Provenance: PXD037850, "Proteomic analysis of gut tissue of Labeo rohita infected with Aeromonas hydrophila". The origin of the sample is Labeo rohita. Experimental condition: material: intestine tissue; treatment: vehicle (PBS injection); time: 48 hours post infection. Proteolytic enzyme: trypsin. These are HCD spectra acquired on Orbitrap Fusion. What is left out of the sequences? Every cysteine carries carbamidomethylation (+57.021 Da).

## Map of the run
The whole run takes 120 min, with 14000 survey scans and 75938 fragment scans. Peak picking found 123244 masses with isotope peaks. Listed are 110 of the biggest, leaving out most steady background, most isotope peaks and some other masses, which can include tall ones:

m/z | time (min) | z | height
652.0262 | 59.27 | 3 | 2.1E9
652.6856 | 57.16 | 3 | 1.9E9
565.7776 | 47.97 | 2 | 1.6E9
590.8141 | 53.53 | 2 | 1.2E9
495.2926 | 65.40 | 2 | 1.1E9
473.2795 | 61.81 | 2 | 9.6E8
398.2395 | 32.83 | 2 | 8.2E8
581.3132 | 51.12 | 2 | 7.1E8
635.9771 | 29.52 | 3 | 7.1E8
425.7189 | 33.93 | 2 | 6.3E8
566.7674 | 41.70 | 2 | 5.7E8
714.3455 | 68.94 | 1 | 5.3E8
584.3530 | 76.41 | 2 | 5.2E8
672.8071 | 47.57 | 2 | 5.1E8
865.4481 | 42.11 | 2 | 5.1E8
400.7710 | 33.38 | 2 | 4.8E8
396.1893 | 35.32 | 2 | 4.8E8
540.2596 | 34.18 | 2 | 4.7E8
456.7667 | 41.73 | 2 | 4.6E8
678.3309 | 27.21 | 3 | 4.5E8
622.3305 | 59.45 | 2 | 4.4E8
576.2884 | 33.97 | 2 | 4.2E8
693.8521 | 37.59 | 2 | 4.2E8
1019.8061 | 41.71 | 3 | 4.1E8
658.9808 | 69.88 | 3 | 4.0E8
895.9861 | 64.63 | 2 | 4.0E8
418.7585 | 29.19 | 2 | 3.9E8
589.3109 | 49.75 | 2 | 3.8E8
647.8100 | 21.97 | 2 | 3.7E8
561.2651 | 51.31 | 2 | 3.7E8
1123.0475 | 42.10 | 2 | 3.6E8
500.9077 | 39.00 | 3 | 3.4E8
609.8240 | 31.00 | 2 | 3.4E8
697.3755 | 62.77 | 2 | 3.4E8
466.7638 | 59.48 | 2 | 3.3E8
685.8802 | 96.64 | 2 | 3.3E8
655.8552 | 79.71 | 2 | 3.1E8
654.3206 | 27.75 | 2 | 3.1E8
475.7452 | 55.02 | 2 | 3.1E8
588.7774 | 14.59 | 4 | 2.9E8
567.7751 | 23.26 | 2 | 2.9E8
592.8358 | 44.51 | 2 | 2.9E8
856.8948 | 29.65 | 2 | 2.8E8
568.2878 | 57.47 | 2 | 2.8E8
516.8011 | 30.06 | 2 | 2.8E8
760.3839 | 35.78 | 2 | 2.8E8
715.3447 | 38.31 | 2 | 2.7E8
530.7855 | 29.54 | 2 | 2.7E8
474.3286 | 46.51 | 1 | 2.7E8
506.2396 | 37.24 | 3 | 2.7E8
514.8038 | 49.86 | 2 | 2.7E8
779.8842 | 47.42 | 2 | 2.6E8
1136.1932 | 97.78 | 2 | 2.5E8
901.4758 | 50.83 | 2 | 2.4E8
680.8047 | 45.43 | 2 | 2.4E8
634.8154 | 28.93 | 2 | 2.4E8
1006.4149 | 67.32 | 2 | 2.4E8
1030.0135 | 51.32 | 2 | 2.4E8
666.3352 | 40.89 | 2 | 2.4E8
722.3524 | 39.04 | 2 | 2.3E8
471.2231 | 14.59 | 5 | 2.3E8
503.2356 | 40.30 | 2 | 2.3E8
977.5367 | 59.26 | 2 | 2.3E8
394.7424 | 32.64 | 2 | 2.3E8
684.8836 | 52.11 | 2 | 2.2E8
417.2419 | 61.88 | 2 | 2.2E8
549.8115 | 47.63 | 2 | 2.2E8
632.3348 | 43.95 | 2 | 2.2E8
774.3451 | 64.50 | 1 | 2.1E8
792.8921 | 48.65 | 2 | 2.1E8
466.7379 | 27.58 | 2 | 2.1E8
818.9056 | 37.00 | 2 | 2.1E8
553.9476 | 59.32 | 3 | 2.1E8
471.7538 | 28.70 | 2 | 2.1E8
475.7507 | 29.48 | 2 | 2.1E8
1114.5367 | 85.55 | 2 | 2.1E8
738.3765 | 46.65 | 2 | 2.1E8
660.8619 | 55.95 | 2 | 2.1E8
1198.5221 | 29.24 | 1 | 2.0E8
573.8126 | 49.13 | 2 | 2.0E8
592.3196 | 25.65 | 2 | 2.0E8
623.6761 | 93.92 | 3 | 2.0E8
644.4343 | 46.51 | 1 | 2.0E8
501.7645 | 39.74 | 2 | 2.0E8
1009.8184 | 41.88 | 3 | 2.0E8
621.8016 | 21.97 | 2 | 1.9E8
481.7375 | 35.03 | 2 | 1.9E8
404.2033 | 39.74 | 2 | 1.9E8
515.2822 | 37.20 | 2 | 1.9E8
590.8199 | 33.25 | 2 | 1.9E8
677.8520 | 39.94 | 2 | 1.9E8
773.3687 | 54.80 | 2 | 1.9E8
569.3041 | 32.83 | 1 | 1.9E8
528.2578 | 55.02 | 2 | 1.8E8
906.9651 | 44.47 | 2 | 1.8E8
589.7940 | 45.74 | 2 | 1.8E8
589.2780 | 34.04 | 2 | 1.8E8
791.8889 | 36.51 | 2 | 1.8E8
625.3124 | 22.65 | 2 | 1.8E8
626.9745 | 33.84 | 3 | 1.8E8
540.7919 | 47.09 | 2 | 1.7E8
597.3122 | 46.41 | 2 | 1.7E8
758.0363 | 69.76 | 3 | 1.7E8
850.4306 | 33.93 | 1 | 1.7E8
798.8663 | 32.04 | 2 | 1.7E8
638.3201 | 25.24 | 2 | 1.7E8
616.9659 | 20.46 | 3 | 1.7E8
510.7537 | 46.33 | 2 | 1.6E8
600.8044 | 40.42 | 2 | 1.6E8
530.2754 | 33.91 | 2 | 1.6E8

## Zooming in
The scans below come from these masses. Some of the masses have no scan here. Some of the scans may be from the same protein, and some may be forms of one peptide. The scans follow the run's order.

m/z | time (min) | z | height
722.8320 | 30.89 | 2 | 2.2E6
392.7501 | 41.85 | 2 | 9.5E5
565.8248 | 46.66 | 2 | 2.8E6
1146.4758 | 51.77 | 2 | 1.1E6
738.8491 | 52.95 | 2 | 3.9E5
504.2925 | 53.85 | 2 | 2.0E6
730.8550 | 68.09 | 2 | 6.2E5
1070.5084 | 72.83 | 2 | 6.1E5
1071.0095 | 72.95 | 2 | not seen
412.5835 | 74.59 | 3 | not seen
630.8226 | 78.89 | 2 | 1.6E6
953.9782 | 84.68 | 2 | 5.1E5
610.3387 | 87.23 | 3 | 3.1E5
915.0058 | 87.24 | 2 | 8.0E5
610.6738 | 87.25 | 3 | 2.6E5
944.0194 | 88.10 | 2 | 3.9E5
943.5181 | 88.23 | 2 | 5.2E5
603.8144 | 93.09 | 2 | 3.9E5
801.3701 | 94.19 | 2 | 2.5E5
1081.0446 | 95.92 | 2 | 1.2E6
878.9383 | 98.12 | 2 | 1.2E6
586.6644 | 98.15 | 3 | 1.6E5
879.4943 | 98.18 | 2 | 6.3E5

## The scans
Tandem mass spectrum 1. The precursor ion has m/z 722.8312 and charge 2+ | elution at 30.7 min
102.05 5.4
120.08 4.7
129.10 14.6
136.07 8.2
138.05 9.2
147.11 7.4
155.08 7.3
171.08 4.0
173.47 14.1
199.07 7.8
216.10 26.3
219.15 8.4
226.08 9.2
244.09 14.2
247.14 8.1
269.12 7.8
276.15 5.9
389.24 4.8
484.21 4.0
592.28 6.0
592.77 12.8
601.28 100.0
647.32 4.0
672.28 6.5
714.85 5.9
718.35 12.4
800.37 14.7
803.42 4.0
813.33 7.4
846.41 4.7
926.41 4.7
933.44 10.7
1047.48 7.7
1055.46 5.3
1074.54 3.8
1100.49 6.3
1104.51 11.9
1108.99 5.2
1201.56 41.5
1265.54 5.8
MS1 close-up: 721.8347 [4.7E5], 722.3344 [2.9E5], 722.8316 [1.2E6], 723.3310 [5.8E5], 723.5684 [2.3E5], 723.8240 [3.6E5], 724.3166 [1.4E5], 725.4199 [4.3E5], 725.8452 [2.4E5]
Identified fragments: 102.05 imm. E; 129.10 y1-H2O+; 147.11 y1+; 155.08 internal-PG; 216.10 a2+; 226.08 b2-H2O+; 244.09 b2+; 269.12 internal-PGN; 276.15 y2+; 389.24 y3+; 484.21 internal-PGNSQ; 592.28 y11-H2O++; 592.77 y11-NH3++; 601.28 y11++; 647.32 y5+; 718.35 y6+; 846.41 y7+; 933.44 y8+; 1047.48 y9+; 1104.51 y10+; 1201.56 y11+
Likeliest peptide: NEPGNSQAEELEK
Est. probability: 0.99

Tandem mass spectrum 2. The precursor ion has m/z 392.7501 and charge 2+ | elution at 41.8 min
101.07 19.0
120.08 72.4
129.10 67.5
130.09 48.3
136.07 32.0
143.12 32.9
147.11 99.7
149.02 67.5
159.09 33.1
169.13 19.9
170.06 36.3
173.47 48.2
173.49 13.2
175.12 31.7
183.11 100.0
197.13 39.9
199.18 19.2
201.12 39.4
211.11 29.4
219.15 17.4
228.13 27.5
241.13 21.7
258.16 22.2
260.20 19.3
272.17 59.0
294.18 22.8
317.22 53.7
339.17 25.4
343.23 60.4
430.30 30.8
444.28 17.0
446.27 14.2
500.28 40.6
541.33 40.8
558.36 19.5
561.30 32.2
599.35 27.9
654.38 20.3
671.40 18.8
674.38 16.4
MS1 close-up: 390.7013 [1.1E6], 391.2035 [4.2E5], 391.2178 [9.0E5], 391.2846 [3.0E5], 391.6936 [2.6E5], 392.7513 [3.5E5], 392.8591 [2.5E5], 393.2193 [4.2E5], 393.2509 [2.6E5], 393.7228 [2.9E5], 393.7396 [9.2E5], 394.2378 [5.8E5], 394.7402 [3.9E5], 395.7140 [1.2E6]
Identified fragments: 129.10 y1-H2O+; 130.09 y1-NH3+; 147.11 y1+; 211.11 b2-NH3+; 228.13 b2+; 343.23 y3+; 444.28 y4+; 654.38 y6-NH3+; 671.40 y6+
Likeliest peptide: LNLTPVK
Est. probability: 0.90
Other possibilities: LSVPAGLK (0.10)

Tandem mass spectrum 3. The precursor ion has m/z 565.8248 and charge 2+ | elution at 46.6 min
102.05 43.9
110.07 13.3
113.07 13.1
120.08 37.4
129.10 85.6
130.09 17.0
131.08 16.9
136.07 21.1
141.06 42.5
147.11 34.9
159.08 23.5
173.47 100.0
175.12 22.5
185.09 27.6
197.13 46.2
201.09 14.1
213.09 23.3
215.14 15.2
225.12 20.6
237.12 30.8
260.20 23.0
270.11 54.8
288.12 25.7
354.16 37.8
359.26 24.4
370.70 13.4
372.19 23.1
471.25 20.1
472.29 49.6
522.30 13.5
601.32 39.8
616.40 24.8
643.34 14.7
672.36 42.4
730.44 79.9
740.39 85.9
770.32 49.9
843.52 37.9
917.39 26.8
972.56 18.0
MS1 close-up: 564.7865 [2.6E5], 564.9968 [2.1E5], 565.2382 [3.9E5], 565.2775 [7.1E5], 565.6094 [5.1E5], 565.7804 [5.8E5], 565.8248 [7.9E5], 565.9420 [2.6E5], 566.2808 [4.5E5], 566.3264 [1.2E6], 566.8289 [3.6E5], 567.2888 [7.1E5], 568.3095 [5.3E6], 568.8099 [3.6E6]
Identified fragments: 102.05 imm. E; 129.10 y1-H2O+; 130.09 y1-NH3+; 131.08 a2+; 141.06 b2-H2O+; 147.11 y1+; 159.08 b2+; 260.20 y2+; 270.11 b3-H2O+; 288.12 b3+; 359.26 y3+; 372.19 internal-NSAV; 616.40 y6+; 730.44 y7+; 843.52 y8+; 972.56 y9+
Likeliest peptide: GTEINSAVVIK
Est. probability: 0.99

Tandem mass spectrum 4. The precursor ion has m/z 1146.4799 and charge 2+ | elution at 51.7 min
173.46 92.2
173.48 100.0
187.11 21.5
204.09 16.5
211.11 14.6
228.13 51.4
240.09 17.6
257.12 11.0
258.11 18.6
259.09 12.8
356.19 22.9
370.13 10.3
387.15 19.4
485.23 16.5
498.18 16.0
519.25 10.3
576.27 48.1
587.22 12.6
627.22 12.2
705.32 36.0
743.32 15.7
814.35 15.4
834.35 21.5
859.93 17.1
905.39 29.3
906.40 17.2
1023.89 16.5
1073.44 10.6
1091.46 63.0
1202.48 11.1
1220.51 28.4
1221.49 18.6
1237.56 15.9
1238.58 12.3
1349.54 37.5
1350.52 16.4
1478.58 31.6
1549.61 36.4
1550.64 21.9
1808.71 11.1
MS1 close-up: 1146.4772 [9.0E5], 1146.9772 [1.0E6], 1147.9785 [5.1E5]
Identified fragments: 211.11 b2-NH3+; 228.13 b2+; 240.09 internal-QE-H2O; 257.12 internal-QQ; 258.11 internal-QE; 259.09 internal-EE; 356.19 b3+; 387.15 internal-QEE; 485.23 b4+; 519.25 y4+; 576.27 y5+; 705.32 y6+; 743.32 b6+; 814.35 b7+; 834.35 y7+; 905.39 y8+; 1073.44 y10-H2O+; 1091.46 y10+; 1202.48 y11-H2O+; 1220.51 y11+; 1349.54 y12+; 1478.58 y13+; 1549.61 y14+
Likeliest peptide: VQQEEEAEEEGEAEEGGWEK
Est. probability: 0.99

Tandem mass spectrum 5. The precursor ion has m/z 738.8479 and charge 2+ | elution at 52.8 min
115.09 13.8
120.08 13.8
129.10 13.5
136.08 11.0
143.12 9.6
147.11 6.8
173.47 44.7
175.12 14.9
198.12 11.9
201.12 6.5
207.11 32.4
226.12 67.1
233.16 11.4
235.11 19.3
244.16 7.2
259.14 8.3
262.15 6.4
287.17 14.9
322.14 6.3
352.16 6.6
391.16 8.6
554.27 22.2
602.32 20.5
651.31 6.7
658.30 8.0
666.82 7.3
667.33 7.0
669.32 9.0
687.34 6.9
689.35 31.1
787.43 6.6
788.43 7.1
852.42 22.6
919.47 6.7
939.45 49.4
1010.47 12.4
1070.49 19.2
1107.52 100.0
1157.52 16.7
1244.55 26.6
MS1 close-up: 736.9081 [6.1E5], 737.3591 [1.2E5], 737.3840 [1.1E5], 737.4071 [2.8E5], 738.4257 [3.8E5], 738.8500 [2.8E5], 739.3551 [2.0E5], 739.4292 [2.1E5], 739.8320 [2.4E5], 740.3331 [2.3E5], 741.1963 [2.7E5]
Identified fragments: 120.08 imm. F; 175.12 y1+; 259.14 y2-NH3+; 352.16 b4-H2O+; 554.27 y10++; 658.30 y12-NH3++; 666.82 y12++; 1010.47 y9+; 1107.52 y10+
Likeliest peptide: GSPQPGGELCFATR
Est. probability: 0.80
Other possibilities: anything else (0.20)
Looks chimeric with: SFSSMSYSGPSVSR (2+, m/z 739.83): 235.11 b2+; 262.15 y2+; 322.14 b3+; 602.32 y6+; 689.35 y7+; 852.42 y8+; 939.45 y9+; 1070.49 y10+; 1157.52 y11+; 1244.55 y12+

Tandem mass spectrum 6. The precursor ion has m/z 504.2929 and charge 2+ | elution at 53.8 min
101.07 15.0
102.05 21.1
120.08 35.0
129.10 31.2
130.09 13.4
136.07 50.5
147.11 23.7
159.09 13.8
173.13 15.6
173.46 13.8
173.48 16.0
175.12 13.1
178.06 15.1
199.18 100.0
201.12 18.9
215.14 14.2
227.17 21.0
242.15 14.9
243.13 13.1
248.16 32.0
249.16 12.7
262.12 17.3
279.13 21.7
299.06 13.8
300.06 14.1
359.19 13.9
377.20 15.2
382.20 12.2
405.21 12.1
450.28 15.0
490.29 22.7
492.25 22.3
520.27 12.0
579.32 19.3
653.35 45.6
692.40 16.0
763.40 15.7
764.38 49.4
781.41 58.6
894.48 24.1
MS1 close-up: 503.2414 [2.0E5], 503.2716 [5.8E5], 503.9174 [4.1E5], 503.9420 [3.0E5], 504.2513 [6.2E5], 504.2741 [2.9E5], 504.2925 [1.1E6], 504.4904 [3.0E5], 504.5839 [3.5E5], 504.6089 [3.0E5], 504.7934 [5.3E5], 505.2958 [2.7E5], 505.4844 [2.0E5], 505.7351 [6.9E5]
Identified fragments: 101.07 imm. Q; 102.05 imm. E; 129.10 y1-H2O+; 130.09 y1-NH3+; 136.07 imm. Y; 147.11 y1+; 199.18 a2+; 215.14 internal-LE-CO; 227.17 b2+; 242.15 internal-LQ; 243.13 internal-LE; 248.16 y2+; 359.19 y3-H2O+; 377.20 y3+; 382.20 y6-H2O++; 405.21 internal-LQY; 490.29 y4+; 653.35 y5+; 763.40 y6-H2O+; 764.38 y6-NH3+; 781.41 y6+; 894.48 y7+
Likeliest peptide: LLQYLETK
Est. probability: 0.99

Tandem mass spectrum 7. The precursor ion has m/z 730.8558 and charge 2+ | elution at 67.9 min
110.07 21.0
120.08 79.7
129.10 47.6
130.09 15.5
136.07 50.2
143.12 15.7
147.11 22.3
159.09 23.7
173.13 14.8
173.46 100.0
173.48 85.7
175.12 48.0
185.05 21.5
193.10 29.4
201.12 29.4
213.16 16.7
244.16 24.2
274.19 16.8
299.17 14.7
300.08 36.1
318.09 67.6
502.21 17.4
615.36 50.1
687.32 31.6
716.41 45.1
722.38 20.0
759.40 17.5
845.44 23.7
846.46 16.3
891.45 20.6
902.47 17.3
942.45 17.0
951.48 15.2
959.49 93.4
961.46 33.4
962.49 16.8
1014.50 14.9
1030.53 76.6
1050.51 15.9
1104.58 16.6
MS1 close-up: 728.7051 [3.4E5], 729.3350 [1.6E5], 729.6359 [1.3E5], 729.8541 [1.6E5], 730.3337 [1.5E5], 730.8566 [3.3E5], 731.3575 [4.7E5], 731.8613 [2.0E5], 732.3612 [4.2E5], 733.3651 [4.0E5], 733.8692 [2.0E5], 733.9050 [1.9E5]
Identified fragments: 175.12 y1+; 185.05 b2-H2O+; 274.19 y2+; 300.08 b3-H2O+; 318.09 b3+; 502.21 b5+; 615.36 y5+; 716.41 y6+; 845.44 y7+; 959.49 y8+; 1030.53 y9+
Likeliest peptide: DSDLANETPLMVR
Est. probability: 0.99

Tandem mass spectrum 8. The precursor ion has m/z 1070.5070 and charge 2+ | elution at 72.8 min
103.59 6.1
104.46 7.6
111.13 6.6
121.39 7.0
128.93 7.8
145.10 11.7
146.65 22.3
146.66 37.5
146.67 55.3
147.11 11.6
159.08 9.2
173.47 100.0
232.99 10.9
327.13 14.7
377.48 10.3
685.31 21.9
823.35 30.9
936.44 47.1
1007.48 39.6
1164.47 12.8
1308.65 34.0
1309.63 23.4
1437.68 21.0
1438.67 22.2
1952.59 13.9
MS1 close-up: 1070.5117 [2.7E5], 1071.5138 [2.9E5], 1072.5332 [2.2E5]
Identified fragments: 147.11 y1+; 159.08 a2+; 327.13 b4-H2O+; 685.31 b8-H2O+; 823.35 y7+; 936.44 y8+; 1007.48 y9+; 1308.65 y12+; 1437.68 y13+; 1438.67 y13+ isotope
Likeliest peptide: DATGTSGIESTLALCTDSNVK
Est. probability: 0.90

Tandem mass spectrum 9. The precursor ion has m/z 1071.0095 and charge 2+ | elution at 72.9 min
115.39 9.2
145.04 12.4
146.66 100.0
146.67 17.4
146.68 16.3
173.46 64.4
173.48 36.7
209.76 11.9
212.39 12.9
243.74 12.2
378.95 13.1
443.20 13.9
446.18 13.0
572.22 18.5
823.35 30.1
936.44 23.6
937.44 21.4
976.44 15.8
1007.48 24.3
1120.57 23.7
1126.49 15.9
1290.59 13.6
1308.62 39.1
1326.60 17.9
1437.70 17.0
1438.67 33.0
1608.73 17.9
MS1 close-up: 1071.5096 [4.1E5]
Identified fragments: 572.22 b7-H2O+; 823.35 y7+; 936.44 y8+; 1007.48 y9+; 1120.57 y10+; 1308.62 y12+; 1437.70 y13+
Likeliest peptide: DATGTSGIESTLALCTDSNVK at M+1
Est. probability: 0.90

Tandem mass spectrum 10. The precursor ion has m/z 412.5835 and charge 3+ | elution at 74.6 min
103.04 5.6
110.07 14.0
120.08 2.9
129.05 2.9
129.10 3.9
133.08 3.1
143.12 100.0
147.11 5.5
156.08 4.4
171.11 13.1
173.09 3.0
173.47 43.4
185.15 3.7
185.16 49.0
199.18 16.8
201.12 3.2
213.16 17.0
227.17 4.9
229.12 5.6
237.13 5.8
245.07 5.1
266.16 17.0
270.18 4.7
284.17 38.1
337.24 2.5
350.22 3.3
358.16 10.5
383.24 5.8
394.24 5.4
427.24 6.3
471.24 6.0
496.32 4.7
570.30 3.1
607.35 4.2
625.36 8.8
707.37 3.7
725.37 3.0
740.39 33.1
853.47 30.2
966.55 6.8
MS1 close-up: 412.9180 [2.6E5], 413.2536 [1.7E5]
Identified fragments: 110.07 imm. H; 129.10 y1-H2O+; 143.12 a2+; 147.11 y1+; 171.11 b2+; 185.16 internal-IV-CO; 199.18 internal-LL-CO; 201.12 internal-LD-CO; 213.16 internal-IV; 227.17 internal-LL; 229.12 internal-LD; 237.13 internal-VH; 245.07 internal-DE; 266.16 y2-H2O+; 270.18 b3+; 284.17 y2+; 358.16 internal-LDE; 383.24 y3+; 427.24 y7++; 471.24 internal-LLDE; 496.32 y4+; 607.35 y5-H2O+; 625.36 y5+; 740.39 y6+; 853.47 y7+; 966.55 y8+
Likeliest peptide: GIVLLDELVHK
Est. probability: 0.99

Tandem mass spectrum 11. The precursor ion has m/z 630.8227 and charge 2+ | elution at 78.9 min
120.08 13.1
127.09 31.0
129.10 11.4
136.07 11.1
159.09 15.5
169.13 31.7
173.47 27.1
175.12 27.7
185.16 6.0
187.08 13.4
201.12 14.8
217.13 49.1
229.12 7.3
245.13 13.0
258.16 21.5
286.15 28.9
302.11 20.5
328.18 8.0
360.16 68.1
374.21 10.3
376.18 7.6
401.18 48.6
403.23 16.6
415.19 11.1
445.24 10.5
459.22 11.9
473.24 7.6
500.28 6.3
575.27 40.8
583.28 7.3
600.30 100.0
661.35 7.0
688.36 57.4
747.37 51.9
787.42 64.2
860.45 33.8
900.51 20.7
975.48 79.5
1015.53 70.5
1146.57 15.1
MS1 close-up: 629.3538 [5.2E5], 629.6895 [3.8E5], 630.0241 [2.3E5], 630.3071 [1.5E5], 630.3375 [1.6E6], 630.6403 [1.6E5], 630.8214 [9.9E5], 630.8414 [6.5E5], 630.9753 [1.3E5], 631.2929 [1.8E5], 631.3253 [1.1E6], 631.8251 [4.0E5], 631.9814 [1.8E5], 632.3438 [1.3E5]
Identified fragments: 120.08 imm. F; 159.09 imm. W; 175.12 y1+; 201.12 internal-DL-CO; 229.12 internal-DL; 258.16 a2+; 286.15 b2+; 302.11 internal-WD; 374.21 y3+; 376.18 internal-DLF; 401.18 b3+; 415.19 internal-WDL; 583.28 y5-NH3+; 600.30 y5+; 747.37 y6+; 860.45 y7+; 975.48 y8+
Likeliest peptide: VWDLFPEAQR
Est. probability: 0.99
Looks chimeric with: IMDIVIGDIDR (2+, m/z 630.34): 245.13 b2+; 360.16 b3+; 403.23 y3+; 473.24 b4+; 575.27 y5+; 688.36 y6+; 787.42 y7+; 900.51 y8+; 1015.53 y9+; 1146.57 y10+

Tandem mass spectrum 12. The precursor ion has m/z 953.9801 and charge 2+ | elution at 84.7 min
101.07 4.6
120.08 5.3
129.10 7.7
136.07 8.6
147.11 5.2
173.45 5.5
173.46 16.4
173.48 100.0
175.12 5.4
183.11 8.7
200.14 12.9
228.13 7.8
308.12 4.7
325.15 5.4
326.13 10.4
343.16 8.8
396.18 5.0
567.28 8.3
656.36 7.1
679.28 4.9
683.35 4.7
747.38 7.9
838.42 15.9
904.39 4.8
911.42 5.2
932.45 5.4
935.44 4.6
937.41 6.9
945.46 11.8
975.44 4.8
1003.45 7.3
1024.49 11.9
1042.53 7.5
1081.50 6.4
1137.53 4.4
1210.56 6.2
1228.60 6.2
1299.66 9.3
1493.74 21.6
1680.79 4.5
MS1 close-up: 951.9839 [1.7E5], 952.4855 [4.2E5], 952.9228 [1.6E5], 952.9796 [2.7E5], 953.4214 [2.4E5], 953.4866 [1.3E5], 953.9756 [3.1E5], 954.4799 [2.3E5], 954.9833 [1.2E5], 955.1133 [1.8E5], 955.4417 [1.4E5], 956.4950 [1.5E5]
Identified fragments: 101.07 a1+; 129.10 y1-H2O+; 136.07 imm. Y; 147.11 y1+; 200.14 a2+; 228.13 b2+; 325.15 b3-H2O+; 326.13 b3-NH3+; 343.16 b3+; 396.18 b4-H2O+; 747.38 y13++; 838.42 y6+; 945.46 precursor-NH3++; 1024.49 y8+; 1493.74 y13+
Likeliest peptide: QVDAPGTTLSVYDNWLK
Est. probability: 0.85
Other possibilities: anything else (0.15)

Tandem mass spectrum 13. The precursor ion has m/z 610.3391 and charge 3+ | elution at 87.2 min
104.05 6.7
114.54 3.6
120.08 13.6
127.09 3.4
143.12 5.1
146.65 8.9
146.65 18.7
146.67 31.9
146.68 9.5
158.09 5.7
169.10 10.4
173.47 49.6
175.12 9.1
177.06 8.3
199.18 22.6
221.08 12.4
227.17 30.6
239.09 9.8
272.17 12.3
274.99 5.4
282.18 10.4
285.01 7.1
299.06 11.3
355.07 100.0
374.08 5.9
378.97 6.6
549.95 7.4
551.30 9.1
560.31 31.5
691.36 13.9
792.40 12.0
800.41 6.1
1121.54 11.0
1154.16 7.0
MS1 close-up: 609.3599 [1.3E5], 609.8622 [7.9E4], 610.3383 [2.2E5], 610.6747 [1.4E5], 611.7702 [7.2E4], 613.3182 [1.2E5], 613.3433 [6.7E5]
Identified fragments: 104.05 imm. M; 158.09 y1-NH3+; 175.12 y1+; 199.18 a2+; 227.17 b2+; 282.18 internal-LPA; 560.31 y5+; 691.36 y6+; 792.40 y7+; 1121.54 y10+
Likeliest peptide: ILLPALSPTMTMGTVQR
Est. probability: 0.90

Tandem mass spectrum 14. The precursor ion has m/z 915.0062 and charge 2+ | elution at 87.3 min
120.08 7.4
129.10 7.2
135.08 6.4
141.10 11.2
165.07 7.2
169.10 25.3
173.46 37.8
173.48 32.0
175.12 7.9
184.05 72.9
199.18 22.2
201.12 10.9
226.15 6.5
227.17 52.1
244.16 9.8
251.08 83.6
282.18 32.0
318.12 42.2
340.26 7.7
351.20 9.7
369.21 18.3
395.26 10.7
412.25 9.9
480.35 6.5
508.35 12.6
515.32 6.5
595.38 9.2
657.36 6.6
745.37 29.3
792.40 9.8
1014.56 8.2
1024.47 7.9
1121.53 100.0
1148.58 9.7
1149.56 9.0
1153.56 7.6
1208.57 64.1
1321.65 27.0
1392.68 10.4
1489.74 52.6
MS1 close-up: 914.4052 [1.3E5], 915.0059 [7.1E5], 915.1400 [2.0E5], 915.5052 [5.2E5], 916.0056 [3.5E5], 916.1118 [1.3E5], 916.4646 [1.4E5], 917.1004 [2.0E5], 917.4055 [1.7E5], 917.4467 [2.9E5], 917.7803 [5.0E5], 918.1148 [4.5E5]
Same neutral mass as scan 13, in a different charge state and at about the same time. Shared peaks include scan 13's b2+, y1+, y7+ and y10+.
Identified fragments: 141.10 internal-PA-CO; 169.10 internal-PA; 175.12 y1+; 199.18 a2+; 201.12 internal-LS; 227.17 b2+; 282.18 internal-LPA; 340.26 b3+; 369.21 internal-PALS; 395.26 internal-LLPA; 480.35 a5+; 508.35 b5+; 745.37 y14++; 792.40 y7+; 1121.53 y10+; 1208.57 y11+; 1321.65 y12+; 1392.68 y13+; 1489.74 y14+
Likeliest peptide: ILLPALSPTMTMGTVQR
Est. probability: 0.99

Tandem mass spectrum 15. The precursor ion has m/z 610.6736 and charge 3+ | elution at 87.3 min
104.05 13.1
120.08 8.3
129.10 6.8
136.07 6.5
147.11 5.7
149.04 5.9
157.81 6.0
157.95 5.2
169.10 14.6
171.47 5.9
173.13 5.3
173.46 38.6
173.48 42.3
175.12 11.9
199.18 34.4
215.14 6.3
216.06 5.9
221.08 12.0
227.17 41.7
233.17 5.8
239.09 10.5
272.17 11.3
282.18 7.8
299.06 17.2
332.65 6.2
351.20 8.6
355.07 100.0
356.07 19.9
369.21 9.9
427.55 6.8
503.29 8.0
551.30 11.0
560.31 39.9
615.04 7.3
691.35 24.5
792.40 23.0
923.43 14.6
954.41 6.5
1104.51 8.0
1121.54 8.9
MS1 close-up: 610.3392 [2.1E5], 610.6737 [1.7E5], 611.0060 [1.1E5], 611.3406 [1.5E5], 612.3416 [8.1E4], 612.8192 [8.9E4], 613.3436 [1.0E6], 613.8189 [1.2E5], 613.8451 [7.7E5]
Identified fragments: 104.05 imm. M; 175.12 y1+; 199.18 a2+; 227.17 b2+; 282.18 internal-LPA; 369.21 internal-PALS; 503.29 y4+; 560.31 y5+; 691.35 y6+; 792.40 y7+; 923.43 y8+; 1104.51 y10-NH3+; 1121.54 y10+
Likeliest peptide: ILLPALSPTMTMGTVQR at M+1
Est. probability: 0.99

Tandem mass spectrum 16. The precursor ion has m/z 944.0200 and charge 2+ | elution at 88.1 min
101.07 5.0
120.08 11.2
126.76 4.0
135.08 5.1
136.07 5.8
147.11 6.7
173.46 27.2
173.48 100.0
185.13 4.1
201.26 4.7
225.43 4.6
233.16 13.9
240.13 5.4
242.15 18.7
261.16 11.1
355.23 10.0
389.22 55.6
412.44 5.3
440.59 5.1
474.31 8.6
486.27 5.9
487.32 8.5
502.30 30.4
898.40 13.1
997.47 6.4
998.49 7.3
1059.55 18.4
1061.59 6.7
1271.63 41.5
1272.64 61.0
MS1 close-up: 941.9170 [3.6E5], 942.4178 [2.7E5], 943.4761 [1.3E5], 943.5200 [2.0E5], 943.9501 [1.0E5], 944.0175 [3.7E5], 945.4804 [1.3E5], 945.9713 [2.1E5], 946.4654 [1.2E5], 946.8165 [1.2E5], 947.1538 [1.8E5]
Identified fragments: 101.07 imm. Q; 120.08 imm. F; 147.11 y1+; 233.16 a2+; 261.16 b2+; 355.23 internal-IQL; 389.22 b3+; 474.31 a4+; 487.32 y4+; 502.30 b4+; 1059.55 y10+; 1271.63 y12+; 1272.64 y12+ isotope
Likeliest peptide: FIQLLPDPSSDSVLVQK at M+1
Est. probability: 0.90

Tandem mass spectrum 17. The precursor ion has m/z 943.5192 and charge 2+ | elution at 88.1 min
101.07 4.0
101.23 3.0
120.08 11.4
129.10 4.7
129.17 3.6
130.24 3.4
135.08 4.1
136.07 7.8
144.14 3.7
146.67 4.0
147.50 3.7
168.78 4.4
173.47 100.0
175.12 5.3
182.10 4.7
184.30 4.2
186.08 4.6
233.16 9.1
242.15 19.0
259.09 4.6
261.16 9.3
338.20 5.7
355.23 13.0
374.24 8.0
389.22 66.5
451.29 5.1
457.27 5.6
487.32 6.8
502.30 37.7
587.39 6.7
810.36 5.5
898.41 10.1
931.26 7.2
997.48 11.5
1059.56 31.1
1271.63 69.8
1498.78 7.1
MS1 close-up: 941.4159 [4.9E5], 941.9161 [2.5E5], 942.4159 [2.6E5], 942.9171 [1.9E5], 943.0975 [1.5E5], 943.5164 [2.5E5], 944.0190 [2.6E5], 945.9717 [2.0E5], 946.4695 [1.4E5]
Identified fragments: 101.07 imm. Q; 120.08 imm. F; 129.10 y1-H2O+; 233.16 a2+; 242.15 internal-IQ; 261.16 b2+; 355.23 internal-IQL; 374.24 y3+; 389.22 b3+; 487.32 y4+; 502.30 b4+; 1059.56 y10+; 1271.63 y12+
Likeliest peptide: FIQLLPDPSSDSVLVQK
Est. probability: 0.90

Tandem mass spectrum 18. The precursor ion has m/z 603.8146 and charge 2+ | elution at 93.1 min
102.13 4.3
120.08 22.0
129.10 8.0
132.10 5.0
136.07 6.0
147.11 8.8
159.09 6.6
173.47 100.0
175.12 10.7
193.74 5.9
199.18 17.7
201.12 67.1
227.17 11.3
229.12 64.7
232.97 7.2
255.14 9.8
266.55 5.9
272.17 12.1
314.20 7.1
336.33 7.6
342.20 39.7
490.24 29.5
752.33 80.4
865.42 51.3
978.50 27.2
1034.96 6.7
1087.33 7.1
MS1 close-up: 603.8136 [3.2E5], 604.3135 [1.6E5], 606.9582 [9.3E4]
Identified fragments: 120.08 imm. F; 175.12 y1+; 199.18 internal-LL-CO; 201.12 a2+; 227.17 internal-LL; 229.12 b2+; 255.14 y2-NH3+; 272.17 y2+; 314.20 a3+; 342.20 b3+; 490.24 y4+; 752.33 y6+; 865.42 y7+; 978.50 y8+
Likeliest peptide: DLLLFDSMPR
Est. probability: 0.99

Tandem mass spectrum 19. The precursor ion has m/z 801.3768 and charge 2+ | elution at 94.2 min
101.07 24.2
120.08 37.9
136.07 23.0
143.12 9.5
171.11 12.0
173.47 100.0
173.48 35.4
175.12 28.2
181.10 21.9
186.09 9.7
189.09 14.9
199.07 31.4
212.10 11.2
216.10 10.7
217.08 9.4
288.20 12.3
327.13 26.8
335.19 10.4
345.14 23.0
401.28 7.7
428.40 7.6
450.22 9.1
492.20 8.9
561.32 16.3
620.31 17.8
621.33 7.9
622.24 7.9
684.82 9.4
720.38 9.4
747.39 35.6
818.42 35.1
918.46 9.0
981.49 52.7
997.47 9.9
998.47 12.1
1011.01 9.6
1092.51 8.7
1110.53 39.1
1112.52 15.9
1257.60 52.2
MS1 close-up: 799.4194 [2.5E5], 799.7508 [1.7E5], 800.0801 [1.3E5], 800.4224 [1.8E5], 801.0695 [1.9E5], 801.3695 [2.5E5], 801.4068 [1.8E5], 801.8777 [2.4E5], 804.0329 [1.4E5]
Identified fragments: 101.07 imm. Q; 120.08 imm. F; 136.07 imm. Y; 175.12 y1+; 189.09 a2+; 199.07 b2-H2O+; 217.08 b2+; 288.20 y2+; 327.13 b3-H2O+; 345.14 b3+; 492.20 b4+; 561.32 y4+; 684.82 y10-NH3++; 747.39 y5+; 818.42 y6+; 981.49 y7+; 1092.51 y8-H2O+; 1110.53 y8+; 1257.60 y9+
Likeliest peptide: DTQFEYAWCLIR
Est. probability: 0.99

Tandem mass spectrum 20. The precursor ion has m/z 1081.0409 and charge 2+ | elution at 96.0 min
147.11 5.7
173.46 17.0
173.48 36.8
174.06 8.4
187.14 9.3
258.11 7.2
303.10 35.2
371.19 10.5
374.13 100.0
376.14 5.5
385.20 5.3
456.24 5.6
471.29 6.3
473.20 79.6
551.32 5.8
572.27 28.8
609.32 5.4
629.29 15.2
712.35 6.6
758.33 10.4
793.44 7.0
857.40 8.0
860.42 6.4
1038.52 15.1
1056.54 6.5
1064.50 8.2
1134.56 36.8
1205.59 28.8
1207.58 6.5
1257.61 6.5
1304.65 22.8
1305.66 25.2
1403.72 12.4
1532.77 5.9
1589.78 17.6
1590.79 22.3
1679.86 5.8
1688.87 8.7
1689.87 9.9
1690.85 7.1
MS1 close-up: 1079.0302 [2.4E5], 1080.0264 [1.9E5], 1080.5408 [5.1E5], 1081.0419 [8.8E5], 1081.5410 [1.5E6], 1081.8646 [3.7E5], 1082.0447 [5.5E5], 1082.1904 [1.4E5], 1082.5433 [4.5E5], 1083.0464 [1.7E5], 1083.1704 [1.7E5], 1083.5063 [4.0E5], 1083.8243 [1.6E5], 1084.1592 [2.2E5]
Identified fragments: 147.11 y1+; 174.06 b1+; 303.10 b2+; 374.13 b3+; 385.20 internal-VVGE; 473.20 b4+; 551.32 y4+; 572.27 b5+; 629.29 b6+; 712.35 internal-PEDLEK; 758.33 b7+; 793.44 y6+; 857.40 b8+; 1134.56 y9+; 1205.59 y10+; 1304.65 y11+; 1305.66 y11+ isotope; 1403.72 y12+; 1532.77 y13+; 1589.78 y14+; 1590.79 y14+ isotope; 1688.87 y15+; 1689.87 y15+ isotope
Likeliest peptide: [Acetyl]-MEAVVGEVVAPEDLEKFEK
Est. probability: 0.99

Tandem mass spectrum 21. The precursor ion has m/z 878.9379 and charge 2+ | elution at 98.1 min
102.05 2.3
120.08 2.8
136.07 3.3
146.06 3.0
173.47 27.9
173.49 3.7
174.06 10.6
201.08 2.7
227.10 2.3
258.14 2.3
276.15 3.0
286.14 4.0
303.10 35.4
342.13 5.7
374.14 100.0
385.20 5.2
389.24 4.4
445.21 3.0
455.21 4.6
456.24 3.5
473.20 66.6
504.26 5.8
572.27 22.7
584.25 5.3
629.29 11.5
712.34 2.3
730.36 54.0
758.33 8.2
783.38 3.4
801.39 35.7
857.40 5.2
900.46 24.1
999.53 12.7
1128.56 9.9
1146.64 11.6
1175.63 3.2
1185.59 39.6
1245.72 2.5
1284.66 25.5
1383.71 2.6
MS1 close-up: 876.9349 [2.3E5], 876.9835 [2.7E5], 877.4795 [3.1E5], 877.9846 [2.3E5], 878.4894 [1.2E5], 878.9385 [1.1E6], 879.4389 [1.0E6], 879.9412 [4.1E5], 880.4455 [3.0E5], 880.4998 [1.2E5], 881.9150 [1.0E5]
Relative to scan 20, this peptide measures about 404.21 Da lighter. The peaks in common include scan 20's b1+, b2+, b3+, b4+, b5+, b6+, b7+ and b8+. Moved by the same mass: scan 20's y6+ to 389.24 (y3+ here), y9+ to 730.36 (y6+ here), y10+ to 801.39 (y7+ here), y11+ to 900.46 (y8+ here), y12+ to 999.53 (y9+ here).
Identified fragments: 102.05 imm. E; 146.06 a1+; 174.06 b1+; 201.08 internal-EA; 227.10 internal-PE; 258.14 y2-H2O+; 276.15 y2+; 286.14 internal-VGE; 303.10 b2+; 342.13 internal-PED; 374.14 b3+; 385.20 internal-VVGE; 389.24 y3+; 445.21 a4+; 455.21 internal-PEDL; 473.20 b4+; 504.26 y4+; 572.27 b5+; 584.25 internal-PEDLE; 629.29 b6+; 730.36 y6+; 758.33 b7+; 783.38 y7-H2O+; 801.39 y7+; 857.40 b8+; 900.46 y8+; 999.53 y9+; 1128.56 y10+; 1185.59 y11+; 1284.66 y12+
Likeliest peptide: [Acetyl]-MEAVVGEVVAPEDLEK
Est. probability: 0.99

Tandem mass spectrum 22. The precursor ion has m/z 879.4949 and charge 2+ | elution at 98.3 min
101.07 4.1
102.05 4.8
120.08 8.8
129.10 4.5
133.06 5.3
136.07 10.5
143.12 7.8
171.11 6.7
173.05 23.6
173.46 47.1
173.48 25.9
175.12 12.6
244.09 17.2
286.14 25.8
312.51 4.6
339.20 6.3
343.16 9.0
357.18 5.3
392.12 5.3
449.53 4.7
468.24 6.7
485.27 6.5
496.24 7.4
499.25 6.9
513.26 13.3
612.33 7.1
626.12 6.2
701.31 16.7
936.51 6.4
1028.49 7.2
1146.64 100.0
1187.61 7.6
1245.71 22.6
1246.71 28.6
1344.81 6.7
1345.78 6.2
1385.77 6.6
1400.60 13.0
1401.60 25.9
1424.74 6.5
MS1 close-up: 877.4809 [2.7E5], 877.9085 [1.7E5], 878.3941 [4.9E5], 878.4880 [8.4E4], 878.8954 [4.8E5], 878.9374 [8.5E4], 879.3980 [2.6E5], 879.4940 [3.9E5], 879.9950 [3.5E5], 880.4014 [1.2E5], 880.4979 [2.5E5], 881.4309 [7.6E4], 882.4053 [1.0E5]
Identified fragments: 101.07 imm. Q; 102.05 imm. E; 120.08 imm. F; 143.12 a2+; 171.11 b2+; 175.12 y1+; 244.09 internal-DQ; 286.14 b3+; 343.16 internal-DQV; 357.18 internal-IDQ; 485.27 a5+; 496.24 b5-NH3+; 513.26 b5+; 612.33 b6+; 936.51 y8+; 1146.64 y10+; 1245.71 y11+; 1246.71 y11+ isotope
Likeliest peptide: GIDQVVPLFVTTALER
Est. probability: 0.90

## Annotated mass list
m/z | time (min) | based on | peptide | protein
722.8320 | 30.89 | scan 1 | NEPGNSQAEELEK | Mitochondrial fission 1 protein (A0A498LJH9)
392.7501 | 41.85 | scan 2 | LNLTPVK | Ataxin-7 1 (A0A498NA08)
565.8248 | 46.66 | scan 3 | GTEINSAVVIK | EIF3C
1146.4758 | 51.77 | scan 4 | VQQEEEAEEEGEAEEGGWEK | EIF3C
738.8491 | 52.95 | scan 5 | GSPQPGGELCFATR (uncertain) | Beta-1-syntrophin (A0A498NA63), if the peptide is right
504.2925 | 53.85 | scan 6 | LLQYLETK | EIF3C
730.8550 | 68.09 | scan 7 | DSDLANETPLMVR | Aminopeptidase NAALADL1 (A0A498NJK4)
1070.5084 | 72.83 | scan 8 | DATGTSGIESTLALCTDSNVK | Ataxin-7 1 (A0A498NA08)
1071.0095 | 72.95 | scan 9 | DATGTSGIESTLALCTDSNVK at M+1 | Ataxin-7 1 (A0A498NA08)
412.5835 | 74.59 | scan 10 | GIVLLDELVHK | Mitochondrial fission 1 protein (A0A498LJH9)
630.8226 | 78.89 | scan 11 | VWDLFPEAQR | EIF3C
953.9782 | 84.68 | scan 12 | QVDAPGTTLSVYDNWLK | Aminopeptidase NAALADL1 (A0A498NJK4)
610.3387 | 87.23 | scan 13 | ILLPALSPTMTMGTVQR | Dihydrolipoamide acetyltransferase component of pyruvate dehydrogenase complex (A0ABQ8LN89)
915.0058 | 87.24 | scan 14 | ILLPALSPTMTMGTVQR | Dihydrolipoamide acetyltransferase component of pyruvate dehydrogenase complex (A0ABQ8LN89)
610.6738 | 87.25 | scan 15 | ILLPALSPTMTMGTVQR at M+1 | Dihydrolipoamide acetyltransferase component of pyruvate dehydrogenase complex (A0ABQ8LN89)
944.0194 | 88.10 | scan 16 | FIQLLPDPSSDSVLVQK at M+1 | Importin-7 (A0ABQ8MH40)
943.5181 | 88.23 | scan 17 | FIQLLPDPSSDSVLVQK | Importin-7 (A0ABQ8MH40)
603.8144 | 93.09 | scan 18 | DLLLFDSMPR | Beta-1-syntrophin (A0A498NA63)
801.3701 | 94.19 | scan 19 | DTQFEYAWCLIR | Mitochondrial fission 1 protein (A0A498LJH9)
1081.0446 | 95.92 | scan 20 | [Acetyl]-MEAVVGEVVAPEDLEKFEK | Mitochondrial fission 1 protein (A0A498LJH9)
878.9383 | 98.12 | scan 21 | [Acetyl]-MEAVVGEVVAPEDLEK | Mitochondrial fission 1 protein (A0A498LJH9)
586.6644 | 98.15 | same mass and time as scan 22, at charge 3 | GIDQVVPLFVTTALER | Importin-7 (A0ABQ8MH40)
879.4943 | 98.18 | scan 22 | GIDQVVPLFVTTALER | Importin-7 (A0ABQ8MH40)

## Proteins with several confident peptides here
- Scans 1, 10, 19, 20 and 21: 5 peptides of Mitochondrial fission 1 protein (ROHU_012095, A0A498LJH9). These scans cover residues 1-19, 33-44, 54-64 and 100-112 of its 281 residues.
- Scans 2, 8 and 9: 2 peptides of Ataxin-7 1 (ROHU_005120, A0A498NA08). These scans cover residues 7-13 and 160-180 of its 959 residues.
- Scans 3, 4, 6 and 11: 4 peptides of Eukaryotic translation initiation factor 3 subunit C (EIF3C, A0A498MRL6). These scans cover residues 288-307, 325-335, 490-497 and 768-777 of its 915 residues.
- Scans 7 and 12: 2 peptides of Aminopeptidase NAALADL1 (ROHU_016447, A0A498NJK4). These scans cover residues 426-442 and 595-607 of its 691 residues.
- Scans 16, 17 and 22: 2 peptides of Importin-7 (H4Q32_001006, A0ABQ8MH40). These scans cover residues 248-264 and 804-819 of its 1090 residues.